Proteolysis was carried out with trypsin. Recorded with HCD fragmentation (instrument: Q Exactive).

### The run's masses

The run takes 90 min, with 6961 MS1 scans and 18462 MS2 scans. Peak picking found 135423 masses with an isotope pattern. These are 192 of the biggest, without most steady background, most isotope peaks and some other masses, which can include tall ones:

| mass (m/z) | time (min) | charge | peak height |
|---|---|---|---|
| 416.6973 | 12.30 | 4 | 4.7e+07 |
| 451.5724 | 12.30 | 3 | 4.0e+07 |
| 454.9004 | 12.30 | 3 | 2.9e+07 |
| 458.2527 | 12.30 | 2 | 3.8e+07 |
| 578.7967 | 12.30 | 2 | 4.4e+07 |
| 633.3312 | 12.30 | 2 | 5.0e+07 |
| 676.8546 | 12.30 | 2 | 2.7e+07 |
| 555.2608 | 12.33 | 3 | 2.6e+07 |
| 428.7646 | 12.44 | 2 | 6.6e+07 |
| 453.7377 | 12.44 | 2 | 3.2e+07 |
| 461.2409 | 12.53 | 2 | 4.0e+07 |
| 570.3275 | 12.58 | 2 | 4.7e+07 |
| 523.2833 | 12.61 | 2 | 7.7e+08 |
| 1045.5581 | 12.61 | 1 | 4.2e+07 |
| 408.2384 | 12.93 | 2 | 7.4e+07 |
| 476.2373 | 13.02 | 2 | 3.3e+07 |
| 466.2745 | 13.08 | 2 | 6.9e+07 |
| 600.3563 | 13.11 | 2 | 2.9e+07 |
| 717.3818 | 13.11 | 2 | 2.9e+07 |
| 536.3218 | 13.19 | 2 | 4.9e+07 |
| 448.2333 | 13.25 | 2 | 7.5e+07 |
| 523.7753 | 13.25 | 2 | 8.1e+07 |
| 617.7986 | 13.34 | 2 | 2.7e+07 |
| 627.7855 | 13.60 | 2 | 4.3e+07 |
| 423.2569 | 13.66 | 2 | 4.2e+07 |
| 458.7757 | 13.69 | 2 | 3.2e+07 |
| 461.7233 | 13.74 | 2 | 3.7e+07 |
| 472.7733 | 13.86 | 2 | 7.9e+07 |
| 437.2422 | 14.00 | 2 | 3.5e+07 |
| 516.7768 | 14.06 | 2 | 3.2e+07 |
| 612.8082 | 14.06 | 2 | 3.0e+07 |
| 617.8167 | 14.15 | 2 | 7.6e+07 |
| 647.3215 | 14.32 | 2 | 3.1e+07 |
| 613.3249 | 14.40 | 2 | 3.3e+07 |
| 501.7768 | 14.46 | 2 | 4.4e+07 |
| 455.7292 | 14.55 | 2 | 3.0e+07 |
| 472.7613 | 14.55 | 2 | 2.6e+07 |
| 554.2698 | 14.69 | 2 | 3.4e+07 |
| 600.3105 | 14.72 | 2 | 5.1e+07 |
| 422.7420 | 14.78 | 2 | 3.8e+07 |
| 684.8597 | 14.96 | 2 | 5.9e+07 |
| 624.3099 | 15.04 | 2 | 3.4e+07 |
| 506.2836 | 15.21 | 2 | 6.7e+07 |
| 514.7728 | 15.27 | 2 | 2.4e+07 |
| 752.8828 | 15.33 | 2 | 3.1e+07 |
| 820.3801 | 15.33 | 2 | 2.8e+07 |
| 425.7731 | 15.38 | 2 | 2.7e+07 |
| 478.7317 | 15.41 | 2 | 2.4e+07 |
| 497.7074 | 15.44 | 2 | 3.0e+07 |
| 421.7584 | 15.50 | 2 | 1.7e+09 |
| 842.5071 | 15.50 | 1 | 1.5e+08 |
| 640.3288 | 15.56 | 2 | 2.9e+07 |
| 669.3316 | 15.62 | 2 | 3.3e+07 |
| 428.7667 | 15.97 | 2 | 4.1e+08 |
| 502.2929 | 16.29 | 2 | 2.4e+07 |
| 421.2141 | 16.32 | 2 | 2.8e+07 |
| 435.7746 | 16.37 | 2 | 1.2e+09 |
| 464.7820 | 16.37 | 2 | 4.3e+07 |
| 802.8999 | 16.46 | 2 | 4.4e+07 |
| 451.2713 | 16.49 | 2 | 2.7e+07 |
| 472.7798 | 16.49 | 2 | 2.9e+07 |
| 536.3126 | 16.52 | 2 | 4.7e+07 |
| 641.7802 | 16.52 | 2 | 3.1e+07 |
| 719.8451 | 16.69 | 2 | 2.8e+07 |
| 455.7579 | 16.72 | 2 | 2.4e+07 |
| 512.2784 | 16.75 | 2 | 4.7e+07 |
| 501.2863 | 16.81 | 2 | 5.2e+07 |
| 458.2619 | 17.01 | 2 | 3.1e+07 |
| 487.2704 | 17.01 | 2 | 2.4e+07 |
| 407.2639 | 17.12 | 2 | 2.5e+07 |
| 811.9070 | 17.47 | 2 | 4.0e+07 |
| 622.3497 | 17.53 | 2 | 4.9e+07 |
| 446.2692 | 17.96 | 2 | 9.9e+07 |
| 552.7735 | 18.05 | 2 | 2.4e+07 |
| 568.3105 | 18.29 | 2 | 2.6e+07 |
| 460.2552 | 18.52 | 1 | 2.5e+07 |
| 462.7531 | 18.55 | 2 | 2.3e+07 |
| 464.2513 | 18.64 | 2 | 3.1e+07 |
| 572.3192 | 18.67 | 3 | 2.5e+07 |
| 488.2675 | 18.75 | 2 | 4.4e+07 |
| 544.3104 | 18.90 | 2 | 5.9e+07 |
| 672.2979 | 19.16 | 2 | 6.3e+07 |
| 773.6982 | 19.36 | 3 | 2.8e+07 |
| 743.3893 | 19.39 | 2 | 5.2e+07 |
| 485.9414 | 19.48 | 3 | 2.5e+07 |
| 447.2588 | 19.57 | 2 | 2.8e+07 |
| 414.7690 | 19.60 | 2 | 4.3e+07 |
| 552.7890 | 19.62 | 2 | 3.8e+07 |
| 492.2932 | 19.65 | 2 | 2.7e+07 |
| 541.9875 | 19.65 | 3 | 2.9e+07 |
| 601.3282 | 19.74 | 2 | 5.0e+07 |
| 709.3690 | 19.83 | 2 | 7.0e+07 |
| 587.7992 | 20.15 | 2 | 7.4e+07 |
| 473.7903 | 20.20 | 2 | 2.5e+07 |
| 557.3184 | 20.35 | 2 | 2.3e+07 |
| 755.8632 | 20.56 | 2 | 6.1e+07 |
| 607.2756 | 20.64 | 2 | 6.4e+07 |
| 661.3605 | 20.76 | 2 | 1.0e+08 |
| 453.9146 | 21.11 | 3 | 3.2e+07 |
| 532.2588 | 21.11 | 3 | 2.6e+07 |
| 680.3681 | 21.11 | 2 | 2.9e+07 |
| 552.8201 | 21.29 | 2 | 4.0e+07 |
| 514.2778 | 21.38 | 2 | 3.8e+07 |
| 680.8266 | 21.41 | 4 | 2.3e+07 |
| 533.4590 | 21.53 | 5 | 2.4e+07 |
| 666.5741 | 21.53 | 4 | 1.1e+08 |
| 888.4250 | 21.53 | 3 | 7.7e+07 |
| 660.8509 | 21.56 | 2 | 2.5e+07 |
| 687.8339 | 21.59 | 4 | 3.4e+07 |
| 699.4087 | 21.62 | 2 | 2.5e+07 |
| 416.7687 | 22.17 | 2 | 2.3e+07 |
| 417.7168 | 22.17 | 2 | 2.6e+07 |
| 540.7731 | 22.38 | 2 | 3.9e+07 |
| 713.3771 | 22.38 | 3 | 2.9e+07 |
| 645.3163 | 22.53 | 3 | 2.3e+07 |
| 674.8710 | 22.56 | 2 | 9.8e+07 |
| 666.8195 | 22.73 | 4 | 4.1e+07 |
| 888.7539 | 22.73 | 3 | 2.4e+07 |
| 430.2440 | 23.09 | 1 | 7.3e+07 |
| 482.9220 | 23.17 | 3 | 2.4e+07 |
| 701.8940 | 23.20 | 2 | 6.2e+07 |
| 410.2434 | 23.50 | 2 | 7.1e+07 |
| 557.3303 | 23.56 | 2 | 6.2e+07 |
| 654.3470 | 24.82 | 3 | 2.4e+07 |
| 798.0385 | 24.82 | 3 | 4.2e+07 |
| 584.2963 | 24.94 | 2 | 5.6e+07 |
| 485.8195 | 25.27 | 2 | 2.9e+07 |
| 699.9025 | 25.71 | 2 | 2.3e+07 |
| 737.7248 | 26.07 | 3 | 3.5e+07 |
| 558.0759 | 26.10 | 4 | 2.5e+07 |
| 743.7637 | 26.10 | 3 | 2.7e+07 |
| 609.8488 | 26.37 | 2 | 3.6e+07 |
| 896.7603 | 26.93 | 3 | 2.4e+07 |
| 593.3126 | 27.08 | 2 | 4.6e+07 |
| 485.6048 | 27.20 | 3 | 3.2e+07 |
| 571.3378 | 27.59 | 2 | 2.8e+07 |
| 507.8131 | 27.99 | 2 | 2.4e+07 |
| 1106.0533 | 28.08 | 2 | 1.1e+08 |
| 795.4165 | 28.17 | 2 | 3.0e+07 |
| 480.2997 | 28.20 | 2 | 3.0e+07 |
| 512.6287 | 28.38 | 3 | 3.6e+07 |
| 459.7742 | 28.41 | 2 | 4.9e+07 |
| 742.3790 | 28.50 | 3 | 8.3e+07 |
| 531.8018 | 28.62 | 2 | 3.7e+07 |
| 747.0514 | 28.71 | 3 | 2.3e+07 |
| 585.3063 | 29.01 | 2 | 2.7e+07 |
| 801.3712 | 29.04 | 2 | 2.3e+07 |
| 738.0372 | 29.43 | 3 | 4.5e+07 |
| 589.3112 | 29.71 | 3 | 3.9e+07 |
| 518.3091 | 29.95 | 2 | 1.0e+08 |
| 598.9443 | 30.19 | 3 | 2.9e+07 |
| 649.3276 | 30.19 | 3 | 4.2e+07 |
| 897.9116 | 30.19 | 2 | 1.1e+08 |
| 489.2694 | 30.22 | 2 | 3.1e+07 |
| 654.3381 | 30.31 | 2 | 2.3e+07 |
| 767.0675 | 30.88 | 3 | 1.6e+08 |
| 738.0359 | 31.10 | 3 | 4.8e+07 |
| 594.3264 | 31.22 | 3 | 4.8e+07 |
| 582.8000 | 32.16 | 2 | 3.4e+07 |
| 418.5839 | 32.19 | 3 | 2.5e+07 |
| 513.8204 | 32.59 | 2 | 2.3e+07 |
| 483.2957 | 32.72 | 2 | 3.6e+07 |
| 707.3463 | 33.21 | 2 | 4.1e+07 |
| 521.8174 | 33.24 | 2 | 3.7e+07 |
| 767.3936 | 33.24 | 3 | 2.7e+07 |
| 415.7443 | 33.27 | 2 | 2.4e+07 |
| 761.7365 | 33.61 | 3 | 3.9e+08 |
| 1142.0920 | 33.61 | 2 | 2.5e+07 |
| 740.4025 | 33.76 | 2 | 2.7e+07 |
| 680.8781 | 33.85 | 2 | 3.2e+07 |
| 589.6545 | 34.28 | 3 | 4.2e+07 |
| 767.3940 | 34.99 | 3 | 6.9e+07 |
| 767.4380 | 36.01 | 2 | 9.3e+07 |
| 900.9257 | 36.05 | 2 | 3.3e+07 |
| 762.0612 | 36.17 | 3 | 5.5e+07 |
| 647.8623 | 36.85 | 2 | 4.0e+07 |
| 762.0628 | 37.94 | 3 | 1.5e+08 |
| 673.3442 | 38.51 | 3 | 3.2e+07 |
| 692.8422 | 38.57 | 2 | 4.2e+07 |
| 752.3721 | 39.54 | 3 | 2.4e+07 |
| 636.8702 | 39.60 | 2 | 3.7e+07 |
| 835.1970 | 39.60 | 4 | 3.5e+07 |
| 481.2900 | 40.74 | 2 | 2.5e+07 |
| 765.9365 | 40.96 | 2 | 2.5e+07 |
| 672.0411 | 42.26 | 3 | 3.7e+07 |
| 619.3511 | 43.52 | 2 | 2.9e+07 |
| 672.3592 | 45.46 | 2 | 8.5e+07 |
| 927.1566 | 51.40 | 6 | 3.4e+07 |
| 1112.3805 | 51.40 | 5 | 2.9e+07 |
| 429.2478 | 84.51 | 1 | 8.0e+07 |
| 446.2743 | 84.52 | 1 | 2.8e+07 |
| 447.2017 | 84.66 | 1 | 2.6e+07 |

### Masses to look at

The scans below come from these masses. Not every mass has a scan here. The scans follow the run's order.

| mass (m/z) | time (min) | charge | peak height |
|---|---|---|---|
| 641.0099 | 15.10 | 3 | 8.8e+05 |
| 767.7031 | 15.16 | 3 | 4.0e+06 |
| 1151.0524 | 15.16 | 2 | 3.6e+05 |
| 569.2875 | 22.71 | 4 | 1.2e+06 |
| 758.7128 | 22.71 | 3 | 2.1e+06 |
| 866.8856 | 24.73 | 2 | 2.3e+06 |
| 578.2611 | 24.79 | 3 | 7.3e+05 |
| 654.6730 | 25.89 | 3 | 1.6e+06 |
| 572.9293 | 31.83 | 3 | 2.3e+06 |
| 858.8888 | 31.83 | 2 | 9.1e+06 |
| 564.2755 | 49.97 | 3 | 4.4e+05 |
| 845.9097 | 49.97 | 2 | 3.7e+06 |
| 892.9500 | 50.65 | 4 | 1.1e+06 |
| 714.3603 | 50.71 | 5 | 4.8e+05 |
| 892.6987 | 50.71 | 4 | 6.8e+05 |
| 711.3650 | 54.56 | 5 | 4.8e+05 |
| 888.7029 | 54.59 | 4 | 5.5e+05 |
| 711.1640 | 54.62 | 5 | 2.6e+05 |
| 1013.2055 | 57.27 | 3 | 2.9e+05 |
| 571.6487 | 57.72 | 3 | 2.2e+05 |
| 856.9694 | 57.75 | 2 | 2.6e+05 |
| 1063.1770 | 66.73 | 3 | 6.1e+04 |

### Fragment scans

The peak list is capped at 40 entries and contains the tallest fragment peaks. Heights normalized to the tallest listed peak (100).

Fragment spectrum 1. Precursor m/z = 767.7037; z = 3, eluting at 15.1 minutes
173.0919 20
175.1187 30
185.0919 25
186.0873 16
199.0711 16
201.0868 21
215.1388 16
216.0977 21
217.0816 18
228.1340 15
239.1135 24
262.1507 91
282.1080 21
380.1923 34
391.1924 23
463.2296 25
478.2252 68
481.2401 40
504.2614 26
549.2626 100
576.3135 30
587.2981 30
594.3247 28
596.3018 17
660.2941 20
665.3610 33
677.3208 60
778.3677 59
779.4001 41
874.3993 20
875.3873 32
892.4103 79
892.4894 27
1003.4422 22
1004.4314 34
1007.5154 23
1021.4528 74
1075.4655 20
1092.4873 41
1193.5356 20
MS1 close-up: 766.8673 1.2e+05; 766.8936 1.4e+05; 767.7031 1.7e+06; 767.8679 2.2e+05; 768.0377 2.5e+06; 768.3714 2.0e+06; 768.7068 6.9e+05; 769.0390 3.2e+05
Labelled peaks: 175.1187: y1+ +R, 262.1507: y2+ +S, 391.1924: y3+ +E, 549.2626: y5+ +SA, 380.1923: b3+ +LEH, 481.2401: b4+ +T, 594.3247: b5+ +I, 665.3610: b6+ +A, 779.4001: b7+ +N, 892.4894: b8+ +L, 1007.5154: b9+ +D, 504.2614: b9++, 463.2296: b4-H2O+, 576.3135: b5-H2O+, 215.1388: a2+, 173.0919: int. AE-CO, 186.0873: int. AN, 199.0711: int. SE-H2O, 201.0868: int. AE, 216.0977: int. NT, 217.0816: int. SE, 228.1340: int. NL, 239.1135: int. HT
Best match: LEHTIANLDNISENTSSAESR - 98%

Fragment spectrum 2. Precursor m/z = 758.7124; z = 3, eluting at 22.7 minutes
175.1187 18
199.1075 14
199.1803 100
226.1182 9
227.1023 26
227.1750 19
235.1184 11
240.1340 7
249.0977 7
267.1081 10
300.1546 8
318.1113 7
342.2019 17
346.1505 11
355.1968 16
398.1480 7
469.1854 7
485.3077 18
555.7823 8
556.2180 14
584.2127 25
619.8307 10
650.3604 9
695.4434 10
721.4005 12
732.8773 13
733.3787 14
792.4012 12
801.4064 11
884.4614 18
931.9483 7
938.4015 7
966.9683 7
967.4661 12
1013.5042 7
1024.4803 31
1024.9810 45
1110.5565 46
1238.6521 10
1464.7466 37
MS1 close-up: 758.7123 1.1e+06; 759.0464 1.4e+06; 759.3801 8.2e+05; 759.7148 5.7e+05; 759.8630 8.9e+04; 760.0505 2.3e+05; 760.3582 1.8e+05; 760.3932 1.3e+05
Labelled peaks: 175.1187: y1+ +R, 650.3604: y5+, 721.4005: y6+ +A, 884.4614: y7+ +Y, 1013.5042: y8+ +E, 1110.5565: y9+ +P, 555.7823: y9++, 1238.6521: y10+ +K, 619.8307: y10++, 1464.7466: y12+ +PE, 732.8773: y12++, 801.4064: y13++ +H, 966.9683: y16++ +AME, 1024.4803: y17++ +D, 227.1750: b2+ +LI, 342.2019: b3+ +D, 792.4012: y13-H2O++, 199.1803: a2+, 199.1075: int. PE-CO, 227.1023: int. PE, 235.1184: int. HP, 249.0977: int. EH-H2O, 267.1081: int. EH, 300.1546: int. IDA, 318.1113: int. DAM, 355.1968: int. PEK, 398.1480: int. MEH, 469.1854: int. AMEH, 733.3787: y12++ isotope, 967.4661: y16++ isotope, 1024.9810: y17++ isotope
Best match: LIDAMEHPEKPEYANFTIR - 99%

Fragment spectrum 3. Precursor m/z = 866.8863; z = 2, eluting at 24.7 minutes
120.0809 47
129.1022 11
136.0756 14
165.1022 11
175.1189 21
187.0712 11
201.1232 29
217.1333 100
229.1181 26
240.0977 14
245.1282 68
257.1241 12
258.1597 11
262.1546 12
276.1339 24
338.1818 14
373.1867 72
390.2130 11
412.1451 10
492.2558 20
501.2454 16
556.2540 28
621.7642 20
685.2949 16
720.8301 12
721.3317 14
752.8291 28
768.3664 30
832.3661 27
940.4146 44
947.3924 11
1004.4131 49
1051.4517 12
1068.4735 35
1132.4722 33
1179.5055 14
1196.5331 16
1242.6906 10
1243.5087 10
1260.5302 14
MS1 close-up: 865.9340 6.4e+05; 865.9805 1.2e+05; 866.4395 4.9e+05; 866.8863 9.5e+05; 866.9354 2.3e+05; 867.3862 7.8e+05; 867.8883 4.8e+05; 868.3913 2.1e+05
Labelled peaks: 175.1189: y1+ +R, 338.1818: y2+ +Y, 556.2540: y4+ +AM(+15.99), 685.2949: y5+ +E, 832.3661: y6+ +F, 947.3924: y7+ +D, 1004.4131: y8+ +G, 1132.4722: y9+ +Q, 1260.5302: y10+ +Q, 752.8291: y12++ +PF, 229.1181: b2+ +VE, 492.2558: y4-CH4SO+, 940.4146: y8-CH4SO+, 1068.4735: y9-CH4SO+, 1196.5331: y10-CH4SO+, 1243.5087: y10-NH3+, 621.7642: y10-H2O++, 720.8301: y12-CH4SO++, 768.3664: b7-H2O+, 201.1232: a2+, 217.1333: int. PF-CO, 245.1282: int. PF, 257.1241: int. QQ, 276.1339: int. FQ, 373.1867: int. PFQ, 501.2454: int. PFQQ, 120.0809: imm F, 136.0756: imm Y, 721.3317: y12-CH4SO++ isotope
Best match: VEPFQQGDFEAM(+15.99)YR - 99%

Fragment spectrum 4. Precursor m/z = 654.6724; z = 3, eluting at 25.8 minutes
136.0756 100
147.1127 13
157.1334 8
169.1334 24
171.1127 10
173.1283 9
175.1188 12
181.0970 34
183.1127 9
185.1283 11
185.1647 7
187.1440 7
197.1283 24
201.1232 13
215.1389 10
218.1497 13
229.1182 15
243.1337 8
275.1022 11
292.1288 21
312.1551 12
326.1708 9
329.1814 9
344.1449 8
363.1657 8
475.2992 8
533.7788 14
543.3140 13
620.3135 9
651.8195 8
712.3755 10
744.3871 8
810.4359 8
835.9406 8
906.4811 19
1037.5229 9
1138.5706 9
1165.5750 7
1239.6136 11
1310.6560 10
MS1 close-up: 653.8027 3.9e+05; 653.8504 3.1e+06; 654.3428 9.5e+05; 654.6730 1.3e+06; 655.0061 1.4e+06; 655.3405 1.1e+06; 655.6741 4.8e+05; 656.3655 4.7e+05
Labelled peaks: 147.1127: y1+ +K, 218.1497: y2+ +A, 543.3140: y5+ +PVE, 329.1814: y6++ +N, 744.3871: y7+ +S, 292.1288: b2+ +YQ, 363.1657: b3+ +A, 201.1232: y2-NH3+, 275.1022: b2-NH3+, 326.1708: int. PVE, 136.0756: imm Y
Best match: YQALLAHC(+57.02)FISNPVEAK via the M+1 peak - 90%

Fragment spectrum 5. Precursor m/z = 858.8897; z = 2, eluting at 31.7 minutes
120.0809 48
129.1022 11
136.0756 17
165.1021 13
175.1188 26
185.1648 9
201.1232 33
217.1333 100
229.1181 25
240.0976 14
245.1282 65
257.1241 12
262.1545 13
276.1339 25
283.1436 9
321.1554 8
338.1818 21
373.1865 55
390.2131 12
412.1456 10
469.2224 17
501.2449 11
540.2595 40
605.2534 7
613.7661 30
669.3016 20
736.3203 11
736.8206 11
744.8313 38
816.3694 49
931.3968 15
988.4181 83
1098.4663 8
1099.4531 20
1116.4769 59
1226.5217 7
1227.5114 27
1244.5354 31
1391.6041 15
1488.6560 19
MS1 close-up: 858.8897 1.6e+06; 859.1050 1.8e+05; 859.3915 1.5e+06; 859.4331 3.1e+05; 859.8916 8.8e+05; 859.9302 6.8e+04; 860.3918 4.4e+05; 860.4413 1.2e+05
Against scan 3, the neutral mass is about 15.99 Da lighter. Recurring here: scan 3's b2+, y1+ and y2+. Moved by the same mass: that scan's y4+ to 540.2595, y5+ to 669.3016, y6+ to 816.3694, y7+ to 931.3968, y8+ to 988.4181.
Labelled peaks: 175.1188: y1+ +R, 338.1818: y2+ +Y, 469.2224: y3+ +M, 540.2595: y4+ +A, 669.3016: y5+ +E, 816.3694: y6+ +F, 931.3968: y7+ +D, 988.4181: y8+ +G, 1116.4769: y9+ +Q, 1244.5354: y10+ +Q, 1391.6041: y11+ +F, 1488.6560: y12+ +P, 744.8313: y12++, 229.1181: b2+ +VE, 321.1554: y2-NH3+, 1098.4663: y9-H2O+, 1099.4531: y9-NH3+, 1226.5217: y10-H2O+, 1227.5114: y10-NH3+, 613.7661: y10-H2O++, 736.3203: y12-NH3++, 201.1232: a2+, 217.1333: int. PF-CO, 245.1282: int. PF, 257.1241: int. QQ, 276.1339: int. FQ, 373.1865: int. PFQ, 501.2449: int. PFQQ, 120.0809: imm F, 136.0756: imm Y, 736.8206: y12-NH3++ isotope
Best match: VEPFQQGDFEAMYR - 99%

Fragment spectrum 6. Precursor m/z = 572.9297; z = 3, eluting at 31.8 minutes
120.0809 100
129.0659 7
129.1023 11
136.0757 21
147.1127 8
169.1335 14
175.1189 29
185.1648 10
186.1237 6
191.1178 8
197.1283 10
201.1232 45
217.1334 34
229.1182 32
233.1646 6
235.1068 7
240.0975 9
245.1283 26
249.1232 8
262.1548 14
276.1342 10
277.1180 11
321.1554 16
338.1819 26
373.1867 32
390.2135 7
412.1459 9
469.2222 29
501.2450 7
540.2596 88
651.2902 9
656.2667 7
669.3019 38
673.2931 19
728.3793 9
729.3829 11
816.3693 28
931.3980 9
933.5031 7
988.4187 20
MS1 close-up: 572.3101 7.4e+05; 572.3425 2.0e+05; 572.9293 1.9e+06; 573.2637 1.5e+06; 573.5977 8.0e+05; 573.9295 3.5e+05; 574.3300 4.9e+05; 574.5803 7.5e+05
Same neutral mass as scan 5, in a different charge state and at about the same time. Shared peaks include scan 5's y1+, y2+, y3+, y4+, y5+, y6+, y7+ and y8+.
Labelled peaks: 175.1189: y1+ +R, 338.1819: y2+ +Y, 469.2222: y3+ +M, 540.2596: y4+ +A, 669.3019: y5+ +E, 816.3693: y6+ +F, 931.3980: y7+ +D, 988.4187: y8+ +G, 229.1182: b2+ +VE, 321.1554: y2-NH3+, 651.2902: y5-H2O+, 201.1232: a2+, 217.1334: int. PF-CO, 245.1283: int. PF, 249.1232: int. FE-CO, 276.1342: int. FQ, 277.1180: int. FE, 373.1867: int. PFQ, 501.2450: int. PFQQ, 673.2931: int. PFQQGD, 120.0809: imm F, 136.0757: imm Y
Best match: VEPFQQGDFEAMYR - 99%

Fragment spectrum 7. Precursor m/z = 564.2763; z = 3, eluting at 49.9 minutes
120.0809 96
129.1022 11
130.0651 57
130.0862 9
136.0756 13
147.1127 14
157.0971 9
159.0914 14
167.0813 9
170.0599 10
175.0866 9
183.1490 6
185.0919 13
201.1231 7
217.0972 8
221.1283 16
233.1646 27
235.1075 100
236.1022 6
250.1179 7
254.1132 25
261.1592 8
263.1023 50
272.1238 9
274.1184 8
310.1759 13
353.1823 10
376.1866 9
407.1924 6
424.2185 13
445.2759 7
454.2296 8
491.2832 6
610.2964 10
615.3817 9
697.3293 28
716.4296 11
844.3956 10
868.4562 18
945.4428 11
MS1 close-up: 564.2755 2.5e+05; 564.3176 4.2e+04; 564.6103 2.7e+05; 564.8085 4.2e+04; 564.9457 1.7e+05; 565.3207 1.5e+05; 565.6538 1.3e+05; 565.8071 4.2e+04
Labelled peaks: 147.1127: y1+ +K, 310.1759: y2+ +Y, 424.2185: y3+ +N, 610.2964: y4+ +W, 697.3293: y5+ +S, 844.3956: y6+ +F, 945.4428: y7+ +T, 263.1023: b2+ +DF, 376.1866: b3+ +L, 129.1022: y1-H2O+, 130.0862: y1-NH3+, 407.1924: y3-NH3+, 235.1075: a2+, 157.0971: int. PS-CO, 167.0813: int. PS-H2O, 185.0919: int. PS, 201.1231: int. VT, 233.1646: int. FL-CO, 254.1132: int. PSS-H2O, 261.1592: int. FL, 272.1238: int. PSS, 274.1184: int. SW, 120.0809: imm F, 136.0756: imm Y, 159.0914: imm W
Best match: DFLPSSVTFSWNYK - 99%

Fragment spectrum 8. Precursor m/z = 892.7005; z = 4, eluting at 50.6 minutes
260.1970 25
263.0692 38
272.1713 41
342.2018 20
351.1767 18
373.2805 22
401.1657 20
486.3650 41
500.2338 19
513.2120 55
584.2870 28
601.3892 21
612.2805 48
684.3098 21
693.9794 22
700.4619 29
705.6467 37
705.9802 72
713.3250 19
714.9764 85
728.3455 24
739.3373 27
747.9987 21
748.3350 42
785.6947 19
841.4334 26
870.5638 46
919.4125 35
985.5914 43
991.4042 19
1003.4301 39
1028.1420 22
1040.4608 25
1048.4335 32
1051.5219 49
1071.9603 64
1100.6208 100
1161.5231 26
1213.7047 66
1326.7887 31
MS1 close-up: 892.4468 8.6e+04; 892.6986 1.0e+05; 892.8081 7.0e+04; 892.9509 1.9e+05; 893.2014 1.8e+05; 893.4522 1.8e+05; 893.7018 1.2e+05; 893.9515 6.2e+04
Labelled peaks: 260.1970: y2+ +IK, 373.2805: y3+ +L, 486.3650: y4+ +L, 601.3892: y5+ +D, 700.4619: y6+ +V, 870.5638: y8+ +GL, 985.5914: y9+ +D, 1100.6208: y10+ +D, 1213.7047: y11+ +I, 1326.7887: y12+ +L, 263.0692: b2+ +DM(+15.99), 513.2120: b4+ +IH, 612.2805: b5+ +V, 713.3250: b6+ +T, 1048.4335: b9+ +YDG, 1161.5231: b10+ +L, 1003.4301: b18++, 1071.9603: b19++ +H, 714.9764: b19+++, 747.9987: b20+++ +V, 785.6947: b21+++ +L, 1028.1420: b28+++, 584.2870: a5+, 342.2018: int. LID, 351.1767: int. HVGG, 401.1657: int. IDDG, 748.3350: b20+++ isotope
Best match: DM(+15.99)IHVTYDGLYDDTHVGGHVLIDDGLVDLLIK - 99%

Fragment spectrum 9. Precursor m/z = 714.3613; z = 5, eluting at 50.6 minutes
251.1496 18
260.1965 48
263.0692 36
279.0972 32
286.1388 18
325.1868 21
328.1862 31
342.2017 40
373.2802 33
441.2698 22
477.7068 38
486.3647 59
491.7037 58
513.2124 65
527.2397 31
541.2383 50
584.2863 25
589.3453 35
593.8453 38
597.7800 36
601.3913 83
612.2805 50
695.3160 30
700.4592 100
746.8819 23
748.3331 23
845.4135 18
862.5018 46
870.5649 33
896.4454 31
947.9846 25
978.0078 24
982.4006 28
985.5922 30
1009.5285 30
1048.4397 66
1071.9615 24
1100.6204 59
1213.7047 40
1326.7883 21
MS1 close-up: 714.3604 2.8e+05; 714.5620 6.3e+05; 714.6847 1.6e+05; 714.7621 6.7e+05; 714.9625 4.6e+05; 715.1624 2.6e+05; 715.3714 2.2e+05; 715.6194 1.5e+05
Same neutral mass as scan 8, at another charge and at about the same time. Shared peaks include that scan's y4+, y5+, y6+, y8+, y9+, y10+, y11+ and y12+.
Labelled peaks: 260.1965: y2+ +IK, 373.2802: y3+ +L, 486.3647: y4+ +L, 601.3913: y5+ +D, 700.4592: y6+ +V, 870.5649: y8+ +GL, 985.5922: y9+ +D, 1100.6204: y10+ +D, 1213.7047: y11+ +I, 1326.7883: y12+ +L, 263.0692: b2+ +DM(+15.99), 513.2124: b4+ +IH, 612.2805: b5+ +V, 1048.4397: b9+, 1071.9615: b19++, 695.3160: b6-H2O+, 584.2863: a5+, 251.1496: int. IH, 279.0972: int. YD, 286.1388: int. DGL, 328.1862: int. LVD, 342.2017: int. LID, 441.2698: int. VLID
Best match: DM(+15.99)IHVTYDGLYDDTHVGGHVLIDDGLVDLLIK - 90%

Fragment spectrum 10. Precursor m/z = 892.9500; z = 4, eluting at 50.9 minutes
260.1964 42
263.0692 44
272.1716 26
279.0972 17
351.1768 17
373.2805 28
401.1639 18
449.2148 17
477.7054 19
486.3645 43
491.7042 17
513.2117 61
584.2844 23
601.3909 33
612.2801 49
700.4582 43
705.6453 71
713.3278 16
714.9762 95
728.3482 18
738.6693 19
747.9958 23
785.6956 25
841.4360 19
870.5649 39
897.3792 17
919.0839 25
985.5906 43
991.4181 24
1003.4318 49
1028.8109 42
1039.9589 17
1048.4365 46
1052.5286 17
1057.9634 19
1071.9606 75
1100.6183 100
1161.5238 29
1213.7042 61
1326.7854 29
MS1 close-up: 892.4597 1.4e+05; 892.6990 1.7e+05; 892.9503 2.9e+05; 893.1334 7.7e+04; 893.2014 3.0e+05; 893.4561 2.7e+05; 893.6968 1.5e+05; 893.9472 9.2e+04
Labelled peaks: 260.1964: y2+ +IK, 373.2805: y3+ +L, 486.3645: y4+ +L, 601.3909: y5+ +D, 700.4582: y6+ +V, 870.5649: y8+ +GL, 985.5906: y9+ +D, 1100.6183: y10+ +D, 1213.7042: y11+ +I, 1326.7854: y12+ +L, 263.0692: b2+ +DM(+15.99), 513.2117: b4+ +IH, 612.2801: b5+ +V, 713.3278: b6+ +T, 991.4181: b8+ +YD, 1048.4365: b9+ +G, 1161.5238: b10+ +L, 1003.4318: b18++, 1071.9606: b19++ +H, 714.9762: b19+++, 747.9958: b20+++ +V, 785.6956: b21+++ +L, 919.0839: b25+++, 449.2148: b4-CH4SO+, 584.2844: a5+, 279.0972: int. YD, 351.1768: int. HVGG, 401.1639: int. IDDG
Best match: DM(+15.99)IHVTYDGLYDDTHVGGHVLIDDGLVDLLIK via the M+1 peak - 99%

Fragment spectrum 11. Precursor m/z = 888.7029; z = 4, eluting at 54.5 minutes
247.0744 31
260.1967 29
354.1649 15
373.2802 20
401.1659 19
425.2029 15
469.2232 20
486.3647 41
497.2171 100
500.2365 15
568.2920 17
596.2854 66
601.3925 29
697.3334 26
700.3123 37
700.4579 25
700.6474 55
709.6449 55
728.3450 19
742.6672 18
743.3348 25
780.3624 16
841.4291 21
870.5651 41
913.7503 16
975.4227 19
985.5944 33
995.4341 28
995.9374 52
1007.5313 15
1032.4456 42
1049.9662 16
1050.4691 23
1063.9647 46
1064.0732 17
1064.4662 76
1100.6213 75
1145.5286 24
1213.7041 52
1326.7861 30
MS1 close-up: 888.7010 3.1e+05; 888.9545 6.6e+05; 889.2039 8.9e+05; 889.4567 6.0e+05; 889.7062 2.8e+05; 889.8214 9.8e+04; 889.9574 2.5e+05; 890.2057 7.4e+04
Against scan 9, the neutral mass is about 15.99 Da lighter. Recurring here: scan 9's y4+, y5+, y6+, y8+, y9+, y10+, y11+ and y12+. Moved by the same mass, divided by the ion's charge: scan 9's b2+ to 247.0744, b4+ to 497.2171, b5+ to 596.2854, b9+ to 1032.4456, b19++ to 1063.9647.
Labelled peaks: 260.1967: y2+ +IK, 373.2802: y3+ +L, 486.3647: y4+ +L, 601.3925: y5+ +D, 700.4579: y6+ +V, 870.5651: y8+ +GL, 985.5944: y9+ +D, 1100.6213: y10+ +D, 1213.7041: y11+ +I, 1326.7861: y12+ +L, 247.0744: b2+ +DM, 497.2171: b4+ +IH, 596.2854: b5+ +V, 697.3334: b6+ +T, 975.4227: b8+ +YD, 1032.4456: b9+ +G, 1145.5286: b10+ +L, 995.4341: b18++, 1063.9647: b19++ +H, 709.6449: b19+++, 742.6672: b20+++ +V, 780.3624: b21+++ +L, 913.7503: b25+++, 469.2232: a4+, 568.2920: a5+, 401.1659: int. IDDG, 995.9374: b18++ isotope, 1064.4662: b19++ isotope
Best match: DMIHVTYDGLYDDTHVGGHVLIDDGLVDLLIK - 99%

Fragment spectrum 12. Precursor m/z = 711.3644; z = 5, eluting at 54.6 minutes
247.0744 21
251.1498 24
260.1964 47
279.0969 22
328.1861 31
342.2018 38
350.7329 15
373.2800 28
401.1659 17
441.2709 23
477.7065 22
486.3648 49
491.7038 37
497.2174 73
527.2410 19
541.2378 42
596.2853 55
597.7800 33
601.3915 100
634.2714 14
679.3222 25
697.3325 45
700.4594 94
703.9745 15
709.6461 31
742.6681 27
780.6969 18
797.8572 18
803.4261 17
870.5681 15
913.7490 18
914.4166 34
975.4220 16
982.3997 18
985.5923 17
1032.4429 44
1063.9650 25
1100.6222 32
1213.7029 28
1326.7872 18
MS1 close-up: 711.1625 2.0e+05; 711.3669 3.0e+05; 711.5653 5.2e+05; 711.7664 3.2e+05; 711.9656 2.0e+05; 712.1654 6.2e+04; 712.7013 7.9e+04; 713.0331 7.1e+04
Labelled peaks: 260.1964: y2+ +IK, 373.2800: y3+ +L, 486.3648: y4+ +L, 601.3915: y5+ +D, 700.4594: y6+ +V, 350.7329: y6++, 870.5681: y8+ +GL, 985.5923: y9+ +D, 1100.6222: y10+ +D, 1213.7029: y11+ +I, 1326.7872: y12+ +L, 247.0744: b2+ +DM, 497.2174: b4+ +IH, 596.2853: b5+ +V, 697.3325: b6+ +T, 975.4220: b8+ +YD, 1032.4429: b9+ +G, 1063.9650: b19++, 709.6461: b19+++, 742.6681: b20+++ +V, 913.7490: b25+++, 679.3222: b6-H2O+, 251.1498: int. IH, 279.0969: int. YD, 328.1861: int. LVD, 342.2018: int. LID, 401.1659: int. IDDG, 441.2709: int. VLID
Best match: DMIHVTYDGLYDDTHVGGHVLIDDGLVDLLIK via the M+1 peak - 99%

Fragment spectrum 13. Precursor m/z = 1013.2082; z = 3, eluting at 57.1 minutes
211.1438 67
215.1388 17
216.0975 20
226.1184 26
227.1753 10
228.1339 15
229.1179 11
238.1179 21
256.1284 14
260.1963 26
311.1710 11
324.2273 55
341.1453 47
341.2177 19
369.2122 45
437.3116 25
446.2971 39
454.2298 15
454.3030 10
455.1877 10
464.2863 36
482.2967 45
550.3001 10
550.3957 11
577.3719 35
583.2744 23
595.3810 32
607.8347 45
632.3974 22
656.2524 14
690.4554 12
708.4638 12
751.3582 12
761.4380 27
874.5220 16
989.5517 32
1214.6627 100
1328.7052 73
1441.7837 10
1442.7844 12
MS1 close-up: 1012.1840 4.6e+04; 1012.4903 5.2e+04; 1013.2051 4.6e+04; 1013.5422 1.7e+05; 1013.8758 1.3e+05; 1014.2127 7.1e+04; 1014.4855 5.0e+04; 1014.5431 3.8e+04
Labelled peaks: 260.1963: y2+ +LK, 446.2971: y4+ +SV, 632.3974: y6+ +SV, 761.4380: y7+ +E, 874.5220: y8+ +I, 989.5517: y9+ +D, 1214.6627: y11+ +PQ, 607.8347: y11++, 1328.7052: y12+ +N, 1441.7837: y13+ +I, 256.1284: b3+ +GTP, 369.2122: b4+ +L, 482.2967: b5+ +I, 595.3810: b6+ +L, 708.4638: b7+ +I, 215.1388: y4-NH3++, 550.3001: y10-H2O++, 238.1179: b3-H2O+, 464.2863: b5-H2O+, 577.3719: b6-H2O+, 690.4554: b7-H2O+, 228.1339: a3+, 341.2177: a4+, 454.3030: a5+, 211.1438: int. PL, 216.0975: int. NT, 226.1184: int. PQ, 227.1753: int. LI, 229.1179: int. ID, 324.2273: int. PLI, 341.1453: int. PQD, 437.3116: int. PLIL, 454.2298: int. PQDI, 455.1877: int. NPQD, 550.3957: int. PLILI, 583.2744: int. PQDIE, 1442.7844: y13+ isotope
Best match: GTPLILIDGSEGDLNTINPQDIESVSVLK - 99%

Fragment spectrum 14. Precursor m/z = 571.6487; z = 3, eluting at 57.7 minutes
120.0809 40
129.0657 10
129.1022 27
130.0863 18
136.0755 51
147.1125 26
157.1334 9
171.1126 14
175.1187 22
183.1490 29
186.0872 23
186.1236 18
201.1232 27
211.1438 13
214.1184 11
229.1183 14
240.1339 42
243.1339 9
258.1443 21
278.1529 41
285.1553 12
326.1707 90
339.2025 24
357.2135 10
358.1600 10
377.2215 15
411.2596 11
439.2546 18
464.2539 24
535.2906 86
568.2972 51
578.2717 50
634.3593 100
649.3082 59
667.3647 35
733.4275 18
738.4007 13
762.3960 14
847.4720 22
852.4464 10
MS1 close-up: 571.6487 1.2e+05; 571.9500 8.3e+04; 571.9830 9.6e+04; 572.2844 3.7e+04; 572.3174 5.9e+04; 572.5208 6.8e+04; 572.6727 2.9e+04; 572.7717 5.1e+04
Labelled peaks: 147.1125: y1+ +K, 278.1529: y2+ +M, 377.2215: y3+ +V, 464.2539: y4+ +S, 535.2906: y5+ +A, 634.3593: y6+ +V, 733.4275: y7+ +V, 847.4720: y8+ +N, 129.0657: b2+ +GA, 339.2025: b4+ +PL, 129.1022: y1-H2O+, 130.0863: y1-NH3+, 240.1339: int. VAS-H2O, 258.1443: int. VAS, 285.1553: int. VAN, 326.1707: int. PLD, 357.2135: int. VVAS, 358.1600: int. DIE, 439.2546: int. PLDI, 568.2972: int. PLDIE, 667.3647: int. PLDIEV
Best match: GAPLDIEVANVVASVMK - 99%

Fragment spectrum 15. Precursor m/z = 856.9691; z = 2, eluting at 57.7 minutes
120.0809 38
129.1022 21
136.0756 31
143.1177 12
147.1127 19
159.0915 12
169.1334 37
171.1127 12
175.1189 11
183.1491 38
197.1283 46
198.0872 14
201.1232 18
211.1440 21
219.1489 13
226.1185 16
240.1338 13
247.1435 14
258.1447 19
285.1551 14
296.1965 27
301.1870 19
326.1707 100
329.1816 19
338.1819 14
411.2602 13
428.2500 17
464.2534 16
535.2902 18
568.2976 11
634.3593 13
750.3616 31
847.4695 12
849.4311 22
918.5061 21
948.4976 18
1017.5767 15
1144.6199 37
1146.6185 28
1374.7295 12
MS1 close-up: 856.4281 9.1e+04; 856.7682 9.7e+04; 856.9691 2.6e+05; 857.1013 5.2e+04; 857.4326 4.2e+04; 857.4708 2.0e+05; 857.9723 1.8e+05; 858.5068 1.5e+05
The same neutral mass as scan 14, in a different charge state and at about the same time. The peaks in common include scan 14's y1+, y4+, y5+, y6+ and y8+.
Labelled peaks: 147.1127: y1+ +K, 464.2534: y4+ +SVM, 535.2902: y5+ +A, 634.3593: y6+ +V, 847.4695: y8+ +NV, 918.5061: y9+ +A, 1017.5767: y10+ +V, 1146.6185: y11+ +E, 1374.7295: y13+ +DI, 226.1185: b3+ +GAP, 129.1022: y1-H2O+
Best match: GAPLDIEVANVVASVMK - 99%

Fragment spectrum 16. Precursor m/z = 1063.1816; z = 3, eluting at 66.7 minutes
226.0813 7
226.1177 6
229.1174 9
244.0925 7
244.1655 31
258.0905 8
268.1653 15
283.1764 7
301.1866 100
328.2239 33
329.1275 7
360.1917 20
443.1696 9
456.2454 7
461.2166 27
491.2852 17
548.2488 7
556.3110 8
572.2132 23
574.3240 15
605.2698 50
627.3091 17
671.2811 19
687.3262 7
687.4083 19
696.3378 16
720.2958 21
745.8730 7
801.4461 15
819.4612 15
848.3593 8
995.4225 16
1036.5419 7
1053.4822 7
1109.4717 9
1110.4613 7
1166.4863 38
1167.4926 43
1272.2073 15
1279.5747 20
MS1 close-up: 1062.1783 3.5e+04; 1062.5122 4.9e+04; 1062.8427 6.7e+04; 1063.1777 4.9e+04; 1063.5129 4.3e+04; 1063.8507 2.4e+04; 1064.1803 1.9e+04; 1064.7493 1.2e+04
Labelled peaks: 301.1866: y3+ +PGK, 461.2166: y4+ +C(+57.02), 548.2488: y5+ +S, 605.2698: y6+ +G, 720.2958: y7+ +D, 848.3593: y8+ +Q, 995.4225: y9+ +F, 1109.4717: y10+ +N, 1166.4863: y11+ +G, 1279.5747: y12+ +L, 328.2239: b3+ +TIL, 491.2852: b4+ +Y, 819.4612: b7+ +TLN, 283.1764: y3-H2O+, 574.3240: b5-H2O+, 687.4083: b6-H2O+, 801.4461: b7-H2O+, 226.0813: int. NE-H2O, 229.1174: int. EV, 244.0925: int. NE, 258.0905: int. PC(+57.02), 329.1275: int. PC(+57.02)A, 443.1696: int. NPC(+57.02)A, 456.2454: int. NEVI, 572.2132: int. PC(+57.02)ANE, 671.2811: int. PC(+57.02)ANEV, 1167.4926: y11+ isotope
Best match: TILYTLNPC(+57.02)ANEVIATMLGNFQDGSC(+57.02)PGK via the M+3 peak - 80% / TILYTLNPC(+57.02)AN(+0.98)EVIATMLGNFQDGSC(+57.02)PGK via the M+2 peak - 10%
The 1 Da shift has two readings: isotope or deamidation.

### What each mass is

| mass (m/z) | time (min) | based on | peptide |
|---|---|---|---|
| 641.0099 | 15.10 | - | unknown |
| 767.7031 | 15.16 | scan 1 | LEHTIANLDNISENTSSAESR |
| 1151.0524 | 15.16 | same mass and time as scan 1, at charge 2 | LEHTIANLDNISENTSSAESR |
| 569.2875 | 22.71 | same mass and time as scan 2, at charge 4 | LIDAMEHPEKPEYANFTIR |
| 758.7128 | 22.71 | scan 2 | LIDAMEHPEKPEYANFTIR |
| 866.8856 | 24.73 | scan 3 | VEPFQQGDFEAM(+15.99)YR |
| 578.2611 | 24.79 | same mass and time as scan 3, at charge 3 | VEPFQQGDFEAM(+15.99)YR |
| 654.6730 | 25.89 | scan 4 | YQALLAHC(+57.02)FISNPVEAK via the M+1 peak |
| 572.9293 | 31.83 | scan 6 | VEPFQQGDFEAMYR |
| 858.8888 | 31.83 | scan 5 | VEPFQQGDFEAMYR |
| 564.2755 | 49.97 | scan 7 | DFLPSSVTFSWNYK |
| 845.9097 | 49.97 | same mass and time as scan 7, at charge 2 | DFLPSSVTFSWNYK |
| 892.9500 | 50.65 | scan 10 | DM(+15.99)IHVTYDGLYDDTHVGGHVLIDDGLVDLLIK via the M+1 peak |
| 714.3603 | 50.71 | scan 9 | DM(+15.99)IHVTYDGLYDDTHVGGHVLIDDGLVDLLIK |
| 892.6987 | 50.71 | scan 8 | DM(+15.99)IHVTYDGLYDDTHVGGHVLIDDGLVDLLIK |
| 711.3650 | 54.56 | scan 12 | DMIHVTYDGLYDDTHVGGHVLIDDGLVDLLIK via the M+1 peak |
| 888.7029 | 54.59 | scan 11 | DMIHVTYDGLYDDTHVGGHVLIDDGLVDLLIK |
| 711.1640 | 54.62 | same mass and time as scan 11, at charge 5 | DMIHVTYDGLYDDTHVGGHVLIDDGLVDLLIK |
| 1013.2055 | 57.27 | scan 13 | GTPLILIDGSEGDLNTINPQDIESVSVLK |
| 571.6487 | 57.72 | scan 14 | GAPLDIEVANVVASVMK |
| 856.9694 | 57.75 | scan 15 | GAPLDIEVANVVASVMK |
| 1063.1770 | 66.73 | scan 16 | TILYTLNPC(+57.02)ANEVIATMLGNFQDGSC(+57.02)PGK via the M+3 peak (uncertain) |